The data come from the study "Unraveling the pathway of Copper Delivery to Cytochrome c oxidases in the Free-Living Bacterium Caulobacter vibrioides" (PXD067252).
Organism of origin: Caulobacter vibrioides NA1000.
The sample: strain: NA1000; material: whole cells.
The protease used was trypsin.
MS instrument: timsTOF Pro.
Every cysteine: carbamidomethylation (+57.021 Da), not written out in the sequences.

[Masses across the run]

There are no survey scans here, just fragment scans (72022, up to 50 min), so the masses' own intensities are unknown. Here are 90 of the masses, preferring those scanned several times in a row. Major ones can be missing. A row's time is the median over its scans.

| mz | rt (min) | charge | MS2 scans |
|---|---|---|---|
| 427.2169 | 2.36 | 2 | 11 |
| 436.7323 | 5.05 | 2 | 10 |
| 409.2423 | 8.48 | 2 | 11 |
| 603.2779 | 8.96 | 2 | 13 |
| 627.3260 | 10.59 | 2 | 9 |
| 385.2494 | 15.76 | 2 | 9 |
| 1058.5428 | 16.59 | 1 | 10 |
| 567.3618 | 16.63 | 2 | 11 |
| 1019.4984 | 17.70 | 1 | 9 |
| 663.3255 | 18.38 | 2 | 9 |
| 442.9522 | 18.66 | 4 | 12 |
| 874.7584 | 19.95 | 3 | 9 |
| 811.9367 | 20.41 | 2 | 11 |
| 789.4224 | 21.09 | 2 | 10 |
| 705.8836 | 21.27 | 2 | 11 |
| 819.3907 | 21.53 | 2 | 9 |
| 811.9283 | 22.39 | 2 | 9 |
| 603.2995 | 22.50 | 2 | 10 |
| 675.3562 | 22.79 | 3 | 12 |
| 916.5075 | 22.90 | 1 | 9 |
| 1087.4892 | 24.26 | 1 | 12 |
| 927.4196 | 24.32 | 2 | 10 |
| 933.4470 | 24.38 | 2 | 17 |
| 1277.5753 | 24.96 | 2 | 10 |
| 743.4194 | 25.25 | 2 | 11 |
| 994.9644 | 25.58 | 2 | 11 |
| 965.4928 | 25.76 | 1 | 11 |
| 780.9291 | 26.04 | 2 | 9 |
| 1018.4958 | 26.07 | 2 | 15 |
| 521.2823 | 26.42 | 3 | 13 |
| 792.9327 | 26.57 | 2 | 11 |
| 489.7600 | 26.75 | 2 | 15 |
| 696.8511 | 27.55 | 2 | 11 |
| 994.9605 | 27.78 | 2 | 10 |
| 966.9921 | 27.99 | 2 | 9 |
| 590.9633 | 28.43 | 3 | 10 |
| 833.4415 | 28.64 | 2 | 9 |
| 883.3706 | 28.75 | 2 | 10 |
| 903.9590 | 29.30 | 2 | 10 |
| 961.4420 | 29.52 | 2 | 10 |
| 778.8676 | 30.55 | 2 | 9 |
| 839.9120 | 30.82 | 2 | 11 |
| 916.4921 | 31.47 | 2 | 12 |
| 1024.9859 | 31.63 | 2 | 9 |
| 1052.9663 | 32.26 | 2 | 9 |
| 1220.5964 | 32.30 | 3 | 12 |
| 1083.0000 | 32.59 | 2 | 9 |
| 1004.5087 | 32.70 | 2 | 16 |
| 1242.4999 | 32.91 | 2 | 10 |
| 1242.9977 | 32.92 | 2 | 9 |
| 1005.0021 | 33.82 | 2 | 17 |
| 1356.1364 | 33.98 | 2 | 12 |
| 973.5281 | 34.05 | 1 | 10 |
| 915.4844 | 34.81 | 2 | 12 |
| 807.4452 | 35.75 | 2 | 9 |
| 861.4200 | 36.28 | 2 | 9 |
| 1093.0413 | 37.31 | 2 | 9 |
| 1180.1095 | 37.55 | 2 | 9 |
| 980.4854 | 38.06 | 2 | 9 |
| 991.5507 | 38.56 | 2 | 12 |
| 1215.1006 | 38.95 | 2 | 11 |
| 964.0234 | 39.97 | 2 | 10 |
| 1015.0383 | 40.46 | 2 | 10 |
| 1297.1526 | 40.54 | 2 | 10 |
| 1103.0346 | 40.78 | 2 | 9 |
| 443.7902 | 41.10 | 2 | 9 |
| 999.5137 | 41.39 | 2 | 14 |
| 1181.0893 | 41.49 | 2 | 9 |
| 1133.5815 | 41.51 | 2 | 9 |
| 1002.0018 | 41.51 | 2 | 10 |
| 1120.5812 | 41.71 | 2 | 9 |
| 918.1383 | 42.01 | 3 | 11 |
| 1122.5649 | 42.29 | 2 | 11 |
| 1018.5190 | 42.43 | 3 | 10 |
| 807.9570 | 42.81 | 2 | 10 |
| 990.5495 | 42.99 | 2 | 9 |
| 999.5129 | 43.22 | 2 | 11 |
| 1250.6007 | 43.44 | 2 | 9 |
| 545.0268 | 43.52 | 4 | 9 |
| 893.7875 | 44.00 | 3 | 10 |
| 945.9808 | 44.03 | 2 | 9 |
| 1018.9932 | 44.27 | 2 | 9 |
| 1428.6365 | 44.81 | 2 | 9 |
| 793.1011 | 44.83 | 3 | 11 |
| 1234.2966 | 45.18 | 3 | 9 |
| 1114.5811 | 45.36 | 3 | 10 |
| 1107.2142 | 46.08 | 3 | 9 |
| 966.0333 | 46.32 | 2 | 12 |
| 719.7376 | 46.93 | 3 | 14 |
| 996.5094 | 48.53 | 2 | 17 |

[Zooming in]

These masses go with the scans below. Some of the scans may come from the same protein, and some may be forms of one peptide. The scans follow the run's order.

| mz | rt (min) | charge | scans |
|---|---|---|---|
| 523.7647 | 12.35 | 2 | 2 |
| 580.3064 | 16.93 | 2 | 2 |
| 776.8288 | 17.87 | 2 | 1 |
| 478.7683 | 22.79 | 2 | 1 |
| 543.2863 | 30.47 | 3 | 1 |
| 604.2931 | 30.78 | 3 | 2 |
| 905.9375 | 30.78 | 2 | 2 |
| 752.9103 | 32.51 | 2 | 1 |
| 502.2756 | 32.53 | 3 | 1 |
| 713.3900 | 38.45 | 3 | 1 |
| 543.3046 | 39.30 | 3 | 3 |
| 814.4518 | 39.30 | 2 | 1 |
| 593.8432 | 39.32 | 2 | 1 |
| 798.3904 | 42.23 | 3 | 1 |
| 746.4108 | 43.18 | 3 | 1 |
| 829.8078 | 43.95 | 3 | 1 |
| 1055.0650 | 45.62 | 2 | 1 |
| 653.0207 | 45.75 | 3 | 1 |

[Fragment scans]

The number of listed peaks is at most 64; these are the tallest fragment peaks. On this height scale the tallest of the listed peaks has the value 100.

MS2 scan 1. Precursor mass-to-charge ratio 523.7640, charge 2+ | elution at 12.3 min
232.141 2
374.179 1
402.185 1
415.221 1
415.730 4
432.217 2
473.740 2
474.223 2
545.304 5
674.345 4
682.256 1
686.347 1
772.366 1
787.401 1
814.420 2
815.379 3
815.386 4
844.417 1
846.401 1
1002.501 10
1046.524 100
Fragment assignments:
232.14  y2
415.73  y7^2
432.22  y4
545.30  y5
674.35  y6
686.35  b6
815.39  b7
1046.52  precursor
Assignment: TDREIAEGR [90%]

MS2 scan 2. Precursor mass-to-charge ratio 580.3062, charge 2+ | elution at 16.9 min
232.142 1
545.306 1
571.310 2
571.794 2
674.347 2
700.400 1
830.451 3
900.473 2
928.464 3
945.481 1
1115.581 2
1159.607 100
Compared with scan 1, the neutral mass is about 113.08 Da heavier. Recurring here: scan 1's y2, y5 and y6. Moved by the same mass: scan 1's b7 to 928.46 (b8 here).
Fragment assignments:
232.14  y2
545.31  y5
571.31  precursor-H2O^2
571.79  precursor-NH3^2
674.35  y6
830.45  y7
928.46  b8
945.48  y8
1159.61  precursor
Assignment: LTDREIAEGR [90%]

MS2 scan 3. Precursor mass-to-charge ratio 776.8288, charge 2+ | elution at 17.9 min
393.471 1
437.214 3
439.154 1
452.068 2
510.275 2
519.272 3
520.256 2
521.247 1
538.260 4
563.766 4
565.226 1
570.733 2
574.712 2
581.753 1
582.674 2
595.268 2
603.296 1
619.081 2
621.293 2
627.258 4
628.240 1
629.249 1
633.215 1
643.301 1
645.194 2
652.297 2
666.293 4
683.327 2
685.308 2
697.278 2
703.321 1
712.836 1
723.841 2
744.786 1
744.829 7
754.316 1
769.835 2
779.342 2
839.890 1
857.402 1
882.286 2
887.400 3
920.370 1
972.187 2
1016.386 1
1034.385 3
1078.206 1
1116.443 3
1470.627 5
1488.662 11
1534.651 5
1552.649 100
Fragment assignments:
437.21  b4
519.27  y5
520.26  b5-H2O
538.26  b5
574.71  b11^2
621.29  b6-CH4SO
627.26  y11^2
685.31  b6
744.83  precursor-CH4SO^2
754.32  b7-H2O
1016.39  b9-H2O
1034.39  b9
1116.44  y10
1552.65  precursor
Assignment: GEIHTM(+15.99)SM(+15.99)DGGVMR [90%]

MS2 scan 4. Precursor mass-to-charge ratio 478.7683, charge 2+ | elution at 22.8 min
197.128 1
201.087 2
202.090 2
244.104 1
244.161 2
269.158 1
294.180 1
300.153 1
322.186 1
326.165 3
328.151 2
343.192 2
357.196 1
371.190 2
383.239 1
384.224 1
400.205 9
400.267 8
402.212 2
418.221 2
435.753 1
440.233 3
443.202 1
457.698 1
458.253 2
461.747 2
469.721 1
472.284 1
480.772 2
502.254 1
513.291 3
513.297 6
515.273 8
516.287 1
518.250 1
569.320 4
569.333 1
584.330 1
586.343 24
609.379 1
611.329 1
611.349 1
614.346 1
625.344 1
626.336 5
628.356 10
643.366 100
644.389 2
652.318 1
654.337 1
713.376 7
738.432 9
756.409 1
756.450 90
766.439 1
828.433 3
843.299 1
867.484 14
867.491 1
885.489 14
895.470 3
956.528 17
Fragment assignments:
201.09  b2
300.15  int ELG
322.19  y5^2
357.20  b6^2
371.19  b4
383.24  y3-NH3
400.27  y3
513.29  int LGWR
569.32  y4-NH3
586.34  y4
626.34  y5-NH3
643.37  y5
713.38  b6
756.45  y6
867.48  y7-H2O
885.49  y7
956.53  precursor
Assignment: AELGWRPK [99%]

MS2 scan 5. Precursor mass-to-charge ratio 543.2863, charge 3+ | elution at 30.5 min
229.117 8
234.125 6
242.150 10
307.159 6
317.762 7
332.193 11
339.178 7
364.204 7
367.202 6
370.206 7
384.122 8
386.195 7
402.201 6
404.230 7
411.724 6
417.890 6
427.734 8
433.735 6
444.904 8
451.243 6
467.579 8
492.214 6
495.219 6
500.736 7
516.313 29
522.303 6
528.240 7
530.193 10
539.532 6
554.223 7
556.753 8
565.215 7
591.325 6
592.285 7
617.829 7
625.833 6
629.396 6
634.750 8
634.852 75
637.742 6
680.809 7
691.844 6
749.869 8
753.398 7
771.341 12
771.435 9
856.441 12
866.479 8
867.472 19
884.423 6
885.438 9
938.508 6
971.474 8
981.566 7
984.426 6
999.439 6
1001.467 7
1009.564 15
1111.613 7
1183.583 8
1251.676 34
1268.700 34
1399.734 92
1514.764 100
Fragment assignments:
229.12  b2
242.15  int QL
332.19  y3
370.21  int LAAN
516.31  y5
629.40  y6
634.85  y11^2
999.44  b8
1251.68  y11-NH3
1268.70  y11
1399.73  y12
1514.76  y13
Assignment: IDMPEREQLLAANK [85%]

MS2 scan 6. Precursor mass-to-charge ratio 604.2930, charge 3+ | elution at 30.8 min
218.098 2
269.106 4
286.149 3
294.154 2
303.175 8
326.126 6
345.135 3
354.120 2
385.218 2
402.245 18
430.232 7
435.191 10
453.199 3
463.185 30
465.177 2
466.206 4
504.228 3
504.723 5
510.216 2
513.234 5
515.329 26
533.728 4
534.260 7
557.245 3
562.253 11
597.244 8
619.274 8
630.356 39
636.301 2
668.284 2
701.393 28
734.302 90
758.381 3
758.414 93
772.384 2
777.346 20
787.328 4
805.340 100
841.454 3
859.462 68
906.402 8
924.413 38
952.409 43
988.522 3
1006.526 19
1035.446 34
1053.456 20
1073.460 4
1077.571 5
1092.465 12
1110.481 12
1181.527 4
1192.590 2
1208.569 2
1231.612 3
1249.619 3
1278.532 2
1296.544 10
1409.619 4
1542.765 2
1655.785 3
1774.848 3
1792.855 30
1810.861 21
Fragment assignments:
269.11  b2
286.15  y2-NH3
294.15  int GHV
303.18  y2
326.13  b3
385.22  y3-NH3
402.25  y3
430.23  y8^2
435.19  a4
463.19  b4
515.33  y4
534.26  a5
562.25  b5
619.27  b6
630.36  y5
701.39  y6
734.30  b7
758.41  y7
777.35  a8
787.33  b8-H2O
805.34  b8
841.45  y8-H2O
859.46  y8
924.41  a9
952.41  b9
988.52  y9-H2O
1006.53  y9
1035.45  b10-H2O
1053.46  b10
1077.57  y10
1092.47  b11-H2O
1110.48  b11
1181.53  b12
1192.59  y11
1231.61  y12-H2O
1249.62  y12
1278.53  b13-H2O
1296.54  b13
1409.62  b14
1542.77  y15
1655.79  y16-H2O
1810.86  precursor
Assignment: HMGHVGDAFTGADLVQR [99%]

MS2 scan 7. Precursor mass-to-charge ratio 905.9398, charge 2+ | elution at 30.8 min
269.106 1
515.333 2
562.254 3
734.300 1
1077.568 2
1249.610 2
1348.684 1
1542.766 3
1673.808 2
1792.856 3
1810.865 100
The same neutral mass as scan 6, in a different charge state and at about the same time. Recurring here: scan 6's b2, b5, b7, y4, y10, y12 and y15.
Fragment assignments:
269.11  b2
515.33  y4
562.25  b5
734.30  b7
1077.57  y10
1249.61  y12
1348.68  y13
1542.77  y15
1673.81  y16
1810.87  precursor
Assignment: HMGHVGDAFTGADLVQR [90%]

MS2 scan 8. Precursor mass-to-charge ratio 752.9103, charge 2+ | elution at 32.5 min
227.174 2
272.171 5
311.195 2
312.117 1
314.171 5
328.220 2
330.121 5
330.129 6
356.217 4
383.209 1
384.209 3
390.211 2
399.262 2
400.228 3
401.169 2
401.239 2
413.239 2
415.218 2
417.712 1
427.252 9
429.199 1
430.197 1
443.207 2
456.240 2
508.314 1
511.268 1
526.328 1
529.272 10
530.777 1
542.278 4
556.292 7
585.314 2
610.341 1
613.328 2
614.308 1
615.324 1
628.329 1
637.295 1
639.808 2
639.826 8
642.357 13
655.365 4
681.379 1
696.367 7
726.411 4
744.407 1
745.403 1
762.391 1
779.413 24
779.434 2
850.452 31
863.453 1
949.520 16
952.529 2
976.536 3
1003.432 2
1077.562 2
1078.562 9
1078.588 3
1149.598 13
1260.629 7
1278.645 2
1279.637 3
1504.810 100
Fragment assignments:
227.17  b2
272.17  y2
312.12  int EAE-H2O
314.17  int LEA
328.22  a3
330.13  int EAE
356.22  b3
390.21  y6^2
399.26  a4
400.23  y3
427.25  b4
429.20  int EAEV
529.27  y4
530.78  y9-H2O^2
556.29  b5
639.83  y11^2
642.36  y5
655.37  b6
696.37  y12^2
762.39  y6-NH3
779.41  y6
850.45  y7
863.45  b8
949.52  y8
976.54  b9
1078.56  y9
1149.60  y10
1260.63  y11-H2O
1278.65  y11
1279.64  y11 isotope
1504.81  precursor
Assignment: LLEAEVAHLEQPR [99%]

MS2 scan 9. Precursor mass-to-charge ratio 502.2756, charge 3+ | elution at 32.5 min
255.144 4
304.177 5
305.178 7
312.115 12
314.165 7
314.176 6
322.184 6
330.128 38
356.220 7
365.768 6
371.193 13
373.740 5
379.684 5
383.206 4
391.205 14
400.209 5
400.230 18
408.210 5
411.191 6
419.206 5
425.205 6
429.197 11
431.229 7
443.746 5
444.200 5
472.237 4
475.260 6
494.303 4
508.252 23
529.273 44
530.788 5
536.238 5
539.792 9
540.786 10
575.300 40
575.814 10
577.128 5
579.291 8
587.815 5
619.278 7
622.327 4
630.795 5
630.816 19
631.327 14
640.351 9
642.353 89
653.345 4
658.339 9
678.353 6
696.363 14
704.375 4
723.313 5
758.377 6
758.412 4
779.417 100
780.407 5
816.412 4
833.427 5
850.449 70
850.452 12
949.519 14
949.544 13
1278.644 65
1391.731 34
The same neutral mass as scan 8, in a different charge state and at about the same time. Shared peaks include scan 8's y3, y4, y5, y6, y7, y8, y11 and y12^2.
Fragment assignments:
255.14  y2-NH3
330.13  int EAE
356.22  b3
371.19  int LEQ
383.21  y3-NH3
400.23  y3
429.20  int EAEV
475.26  y8^2
508.25  int HLEQ
529.27  y4
530.79  y9-H2O^2
539.79  y9^2
575.30  y10^2
630.82  y11-H2O^2
642.35  y5
696.36  y12^2
779.42  y6
833.43  y7-NH3
850.45  y7
949.52  y8
1278.64  y11
1391.73  y12
Assignment: LLEAEVAHLEQPR [99%]

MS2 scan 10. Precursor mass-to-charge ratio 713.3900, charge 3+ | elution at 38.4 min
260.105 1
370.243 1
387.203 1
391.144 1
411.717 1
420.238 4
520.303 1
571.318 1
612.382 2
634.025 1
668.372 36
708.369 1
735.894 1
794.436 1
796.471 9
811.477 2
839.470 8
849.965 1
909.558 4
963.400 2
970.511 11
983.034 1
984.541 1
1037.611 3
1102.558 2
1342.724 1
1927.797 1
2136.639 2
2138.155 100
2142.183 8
Fragment assignments:
370.24  int QLK
387.20  y3
391.14  int QMM
420.24  b7^2
571.32  y5
668.37  y6
735.89  b12^2
796.47  y7
811.48  a7
839.47  b7
909.56  y8
970.51  b8
983.03  y17-NH3^2
1037.61  y9
2138.16  precursor
Assignment: RIEQLAQMMQLKPIAPDR [90%]

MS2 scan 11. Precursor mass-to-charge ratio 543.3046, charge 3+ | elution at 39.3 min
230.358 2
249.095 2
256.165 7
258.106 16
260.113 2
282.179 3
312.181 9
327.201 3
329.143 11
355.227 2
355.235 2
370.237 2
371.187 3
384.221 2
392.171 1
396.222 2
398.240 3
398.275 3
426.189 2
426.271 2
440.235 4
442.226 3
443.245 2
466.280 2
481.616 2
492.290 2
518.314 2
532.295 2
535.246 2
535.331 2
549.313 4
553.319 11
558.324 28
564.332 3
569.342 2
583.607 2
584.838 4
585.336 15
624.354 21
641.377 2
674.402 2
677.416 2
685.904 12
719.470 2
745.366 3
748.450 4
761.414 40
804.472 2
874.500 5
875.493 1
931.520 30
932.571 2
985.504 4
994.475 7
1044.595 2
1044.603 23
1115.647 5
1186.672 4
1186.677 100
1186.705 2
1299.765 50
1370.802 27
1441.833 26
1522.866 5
Fragment assignments:
256.17  int AAI
258.11  b3
312.18  y2
327.20  int AAAI
329.14  b4
355.24  int ALGL
440.24  y3
442.23  b5
553.32  y4
558.32  y10^2
585.34  y11-NH3^2
624.35  y5
685.90  y13^2
761.41  y6
874.50  y7
931.52  y8
1044.60  y9
1115.65  y10
1186.68  y11
1299.77  y12
1370.80  y13
1441.83  y14
Assignment: DAAAIAALGLHALQHR [99%]

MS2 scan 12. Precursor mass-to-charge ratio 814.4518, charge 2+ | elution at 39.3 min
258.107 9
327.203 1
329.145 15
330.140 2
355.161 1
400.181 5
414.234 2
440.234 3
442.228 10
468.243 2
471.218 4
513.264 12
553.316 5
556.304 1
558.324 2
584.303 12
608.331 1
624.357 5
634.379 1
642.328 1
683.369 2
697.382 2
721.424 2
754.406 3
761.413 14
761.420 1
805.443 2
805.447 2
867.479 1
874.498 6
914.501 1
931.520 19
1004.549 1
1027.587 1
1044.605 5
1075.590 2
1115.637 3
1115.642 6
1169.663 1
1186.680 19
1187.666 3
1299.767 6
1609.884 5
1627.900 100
Same neutral mass as scan 11, in a different charge state and at about the same time. Shared peaks include that scan's y6, y7, y8, y9, y10, y10^2, y11 and y12.
Fragment assignments:
258.11  b3
327.20  int AAAI
329.15  b4
414.23  a5
440.23  y3
442.23  b5
513.26  b6
553.32  y4
556.30  a7
558.32  y10^2
584.30  b7
624.36  y5
697.38  b8
721.42  y14^2
754.41  b9
761.41  y6
805.45  precursor-H2O^2
874.50  y7
914.50  y8-NH3
931.52  y8
1004.55  b11
1027.59  y9-NH3
1044.61  y9
1075.59  b12
1115.64  y10
1169.66  y11-NH3
1186.68  y11
1299.77  y12
1627.90  precursor
Assignment: DAAAIAALGLHALQHR [99%]

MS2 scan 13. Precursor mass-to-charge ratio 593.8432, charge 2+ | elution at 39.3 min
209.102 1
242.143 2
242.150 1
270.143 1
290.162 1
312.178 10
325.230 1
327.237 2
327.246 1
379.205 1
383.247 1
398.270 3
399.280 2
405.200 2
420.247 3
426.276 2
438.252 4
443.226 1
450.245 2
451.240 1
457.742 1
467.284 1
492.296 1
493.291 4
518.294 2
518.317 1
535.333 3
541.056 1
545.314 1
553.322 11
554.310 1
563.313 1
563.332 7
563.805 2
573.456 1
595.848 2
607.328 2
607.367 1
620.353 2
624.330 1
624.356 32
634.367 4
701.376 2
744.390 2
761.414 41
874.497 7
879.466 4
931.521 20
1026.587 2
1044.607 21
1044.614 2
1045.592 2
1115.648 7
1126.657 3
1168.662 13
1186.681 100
Against scan 12, the neutral mass is about 441.22 Da lighter. Recurring here: scan 12's y4, y5, y6, y7, y8, y9 and y10. Moved by the same mass: that scan's b11 to 563.33 (b6 here), b12 to 634.37 (b7 here).
Fragment assignments:
209.10  int HA
242.15  int LQ
312.18  y2
426.28  b5
438.25  b9^2
450.25  int HALQ
535.33  a6
545.31  b6-H2O
553.32  y4
563.33  b6
607.33  y5-NH3
624.36  y5
634.37  b7
744.39  y6-NH3
761.41  y6
874.50  y7
931.52  y8
1044.61  y9
1115.65  y10
1186.68  precursor
Assignment: AALGLHALQHR [99%]

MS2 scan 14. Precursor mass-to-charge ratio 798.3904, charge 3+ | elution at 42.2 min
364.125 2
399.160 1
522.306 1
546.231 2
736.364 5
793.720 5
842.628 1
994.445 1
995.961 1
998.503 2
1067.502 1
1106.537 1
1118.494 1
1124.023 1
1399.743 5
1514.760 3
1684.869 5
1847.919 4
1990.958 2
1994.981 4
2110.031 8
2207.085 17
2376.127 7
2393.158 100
Compared with scan 5, the neutral mass is about 765.31 Da heavier. The peaks in common include scan 5's y12 and y13. Moved by the same mass: that scan's b2 to 994.45 (b8 here).
Fragment assignments:
399.16  b3
546.23  b4
736.36  y19^3
994.45  b8
995.96  b16^2
1124.02  b19^2
1399.74  y12
1514.76  y13
1684.87  y15
1847.92  y16
1990.96  b16
1994.98  y17
2110.03  y18
2207.09  y19
2393.16  precursor
Assignment: WPDFYGIDMPEREQLLAANK [90%]

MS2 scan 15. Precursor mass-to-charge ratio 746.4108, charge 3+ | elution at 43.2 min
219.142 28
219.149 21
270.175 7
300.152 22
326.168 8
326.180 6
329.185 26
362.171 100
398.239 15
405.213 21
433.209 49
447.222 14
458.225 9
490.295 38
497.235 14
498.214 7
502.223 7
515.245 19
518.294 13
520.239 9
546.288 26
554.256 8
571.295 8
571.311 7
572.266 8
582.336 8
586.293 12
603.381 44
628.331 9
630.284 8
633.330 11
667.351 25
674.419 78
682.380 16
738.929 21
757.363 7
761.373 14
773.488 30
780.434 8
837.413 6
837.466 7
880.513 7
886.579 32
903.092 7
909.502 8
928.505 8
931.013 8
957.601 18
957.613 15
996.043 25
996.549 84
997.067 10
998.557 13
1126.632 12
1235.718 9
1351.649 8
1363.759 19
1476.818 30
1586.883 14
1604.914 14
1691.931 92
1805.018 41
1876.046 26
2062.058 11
Fragment assignments:
219.15  a2
362.17  b3
405.21  a4
433.21  b4
458.23  int SQIE
490.30  y4
518.29  a5
546.29  b5
603.38  y5
633.33  b6
674.42  y6
682.38  y13^2
738.93  y14^2
761.37  b7
773.49  y7
837.47  y16-H2O^2
886.58  y8
957.61  y9
996.04  y19^2
1351.65  b13
1363.76  y13
1476.82  y14
1586.88  y15-H2O
1604.91  y15
1691.93  y16
1805.02  y17
1876.05  y18
Assignment: FVDAISQIEGGYALVAITNKK [99%]

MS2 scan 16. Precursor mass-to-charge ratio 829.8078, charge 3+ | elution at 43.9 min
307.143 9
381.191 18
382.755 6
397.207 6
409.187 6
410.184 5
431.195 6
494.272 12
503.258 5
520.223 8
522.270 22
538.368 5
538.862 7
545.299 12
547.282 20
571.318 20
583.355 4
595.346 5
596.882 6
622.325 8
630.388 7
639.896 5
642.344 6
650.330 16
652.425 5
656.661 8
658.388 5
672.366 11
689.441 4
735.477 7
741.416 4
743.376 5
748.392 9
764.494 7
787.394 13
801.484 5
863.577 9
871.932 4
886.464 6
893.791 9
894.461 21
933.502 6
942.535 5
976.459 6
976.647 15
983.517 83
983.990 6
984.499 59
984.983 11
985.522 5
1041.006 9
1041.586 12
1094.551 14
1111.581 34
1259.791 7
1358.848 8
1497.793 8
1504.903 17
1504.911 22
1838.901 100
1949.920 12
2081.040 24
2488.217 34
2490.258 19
Fragment assignments:
382.76  b8^2
397.21  int PDLA
538.37  b11^2
547.28  y10-H2O^2
571.32  y5
630.39  b13-H2O^2
672.37  y6
764.49  b8
787.39  y7
801.48  b16^2
863.58  b9
886.46  y8
976.65  b10
983.52  y9
1094.55  y10-NH3
1111.58  y10
1259.79  b13-H2O
1358.85  b14-H2O
1504.91  b15
Assignment: VLKPGGVLVLVDSVQPVDTPDLAR [90%]
Likely also present: GFGFIQPEDGGQDVFVHIAAVER/3 at m/z 830.08, with b4 409.19, b5 522.27, b6 650.33, y6 658.39, y9 1041.59, y17 1838.90

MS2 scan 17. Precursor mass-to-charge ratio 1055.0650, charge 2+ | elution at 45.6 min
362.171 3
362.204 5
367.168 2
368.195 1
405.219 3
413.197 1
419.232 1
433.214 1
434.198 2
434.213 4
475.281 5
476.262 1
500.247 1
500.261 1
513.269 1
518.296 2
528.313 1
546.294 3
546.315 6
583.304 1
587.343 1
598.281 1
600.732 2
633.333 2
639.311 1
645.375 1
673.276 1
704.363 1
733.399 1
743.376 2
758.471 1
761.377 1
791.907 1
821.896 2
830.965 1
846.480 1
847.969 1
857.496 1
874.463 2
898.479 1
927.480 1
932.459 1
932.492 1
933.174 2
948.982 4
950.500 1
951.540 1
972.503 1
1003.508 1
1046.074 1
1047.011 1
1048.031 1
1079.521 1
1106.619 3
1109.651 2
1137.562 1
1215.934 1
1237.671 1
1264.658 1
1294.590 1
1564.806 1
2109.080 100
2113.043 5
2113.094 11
Compared with scan 15, the neutral mass is about 128.10 Da lighter. Recurring here: that scan's b3, b4, b5, b6 and b7. Moved by the same mass: scan 15's y4 to 362.20 (y3 here), y5 to 475.28 (y4 here), y6 to 546.32 (y5 here), y8 to 758.47 (y7 here).
Fragment assignments:
362.17  b3
362.20  y3
433.21  b4
475.28  y4
518.30  a5
528.31  y5-H2O
546.29  b5
546.32  y5
633.33  b6
743.38  b7-H2O
758.47  y7
761.38  b7
874.46  b8
1003.51  b9
1046.07  precursor-H2O^2
1106.62  y11
Assignment: FVDAISQIEGGYALVAITNK [99%]

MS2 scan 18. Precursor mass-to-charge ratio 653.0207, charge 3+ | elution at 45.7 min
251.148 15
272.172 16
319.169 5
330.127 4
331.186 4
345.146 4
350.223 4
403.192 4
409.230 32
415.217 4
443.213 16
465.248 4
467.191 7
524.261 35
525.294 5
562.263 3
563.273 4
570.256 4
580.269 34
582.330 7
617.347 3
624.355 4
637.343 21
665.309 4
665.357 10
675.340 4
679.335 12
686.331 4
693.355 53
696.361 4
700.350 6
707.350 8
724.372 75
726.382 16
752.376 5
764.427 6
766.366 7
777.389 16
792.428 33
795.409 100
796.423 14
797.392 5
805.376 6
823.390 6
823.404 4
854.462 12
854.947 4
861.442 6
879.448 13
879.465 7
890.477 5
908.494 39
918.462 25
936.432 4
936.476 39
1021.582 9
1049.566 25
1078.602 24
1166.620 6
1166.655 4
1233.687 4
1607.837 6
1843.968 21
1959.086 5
Fragment assignments:
251.15  b2
272.17  y2
319.17  y5^2
350.22  b3
409.23  y3
415.22  int DIVS
443.21  int VDDI
465.25  b4
467.19  int HVDD
524.26  y4
525.29  b10^2
562.26  b5-H2O
580.27  b5
617.35  b12^2
637.34  y5
675.34  b6-H2O
693.36  b6
707.35  y6-NH3
724.37  y6
764.43  a7
777.39  y7-H2O
792.43  b7
795.41  y7
861.44  b8-H2O
879.47  b8
890.48  y8-H2O
908.49  y8
918.46  b9-H2O
936.48  b9
1021.58  y9
1049.57  b10
1078.60  y10
1233.69  b12
1607.84  y15
1843.97  y17
Assignment: IHVDDIVSGLLASLDHPR [99%]

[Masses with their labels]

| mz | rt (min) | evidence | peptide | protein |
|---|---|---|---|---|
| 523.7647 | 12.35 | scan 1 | TDREIAEGR | purF |
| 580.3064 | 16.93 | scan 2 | LTDREIAEGR | purF |
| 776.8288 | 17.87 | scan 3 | GEIHTM(+15.99)SM(+15.99)DGGVMR | Copper(I)-binding protein (A0A0H3CFF5) |
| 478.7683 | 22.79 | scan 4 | AELGWRPK | Nucleoside-diphosphate-sugar epimerase (A0A0H3C7B7) |
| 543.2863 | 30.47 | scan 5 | IDMPEREQLLAANK | purF |
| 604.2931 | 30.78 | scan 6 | HMGHVGDAFTGADLVQR | purF |
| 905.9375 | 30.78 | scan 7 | HMGHVGDAFTGADLVQR | purF |
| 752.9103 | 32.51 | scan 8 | LLEAEVAHLEQPR | ftsL |
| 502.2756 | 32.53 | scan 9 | LLEAEVAHLEQPR | ftsL |
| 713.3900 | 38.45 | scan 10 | RIEQLAQMMQLKPIAPDR | ftsL |
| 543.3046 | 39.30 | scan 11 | DAAAIAALGLHALQHR | purF |
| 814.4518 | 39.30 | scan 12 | DAAAIAALGLHALQHR | purF |
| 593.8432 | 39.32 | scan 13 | AALGLHALQHR | purF |
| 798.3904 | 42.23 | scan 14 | WPDFYGIDMPEREQLLAANK | purF |
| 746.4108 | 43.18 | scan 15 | FVDAISQIEGGYALVAITNKK | purF |
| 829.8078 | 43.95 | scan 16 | VLKPGGVLVLVDSVQPVDTPDLAR | Methyltransferase (A0A0H3C786) |
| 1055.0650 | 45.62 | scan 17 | FVDAISQIEGGYALVAITNK | purF |
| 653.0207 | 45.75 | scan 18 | IHVDDIVSGLLASLDHPR | Nucleoside-diphosphate-sugar epimerase (A0A0H3C7B7) |

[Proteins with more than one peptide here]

- Scans 1, 2, 5, 6, 7, 11, 12, 13, 14, 15 and 17: 9 peptides of Amidophosphoribosyltransferase (purF, A0A0H3C8U0). These scans cover residues 38-53, 73-89, 174-194, 407-426 and 477-486 of its 500 residues.
- Scans 4 and 18: 2 peptides of Nucleoside-diphosphate-sugar epimerase (CCNA_01108, A0A0H3C7B7). These scans cover residues 184-201 and 263-270 of its 286 residues.
- Scans 8, 9 and 10: 2 peptides of Cell division protein FtsL (ftsL, A0A0H3CB25). These scans cover residues 62-92 of its 147 residues.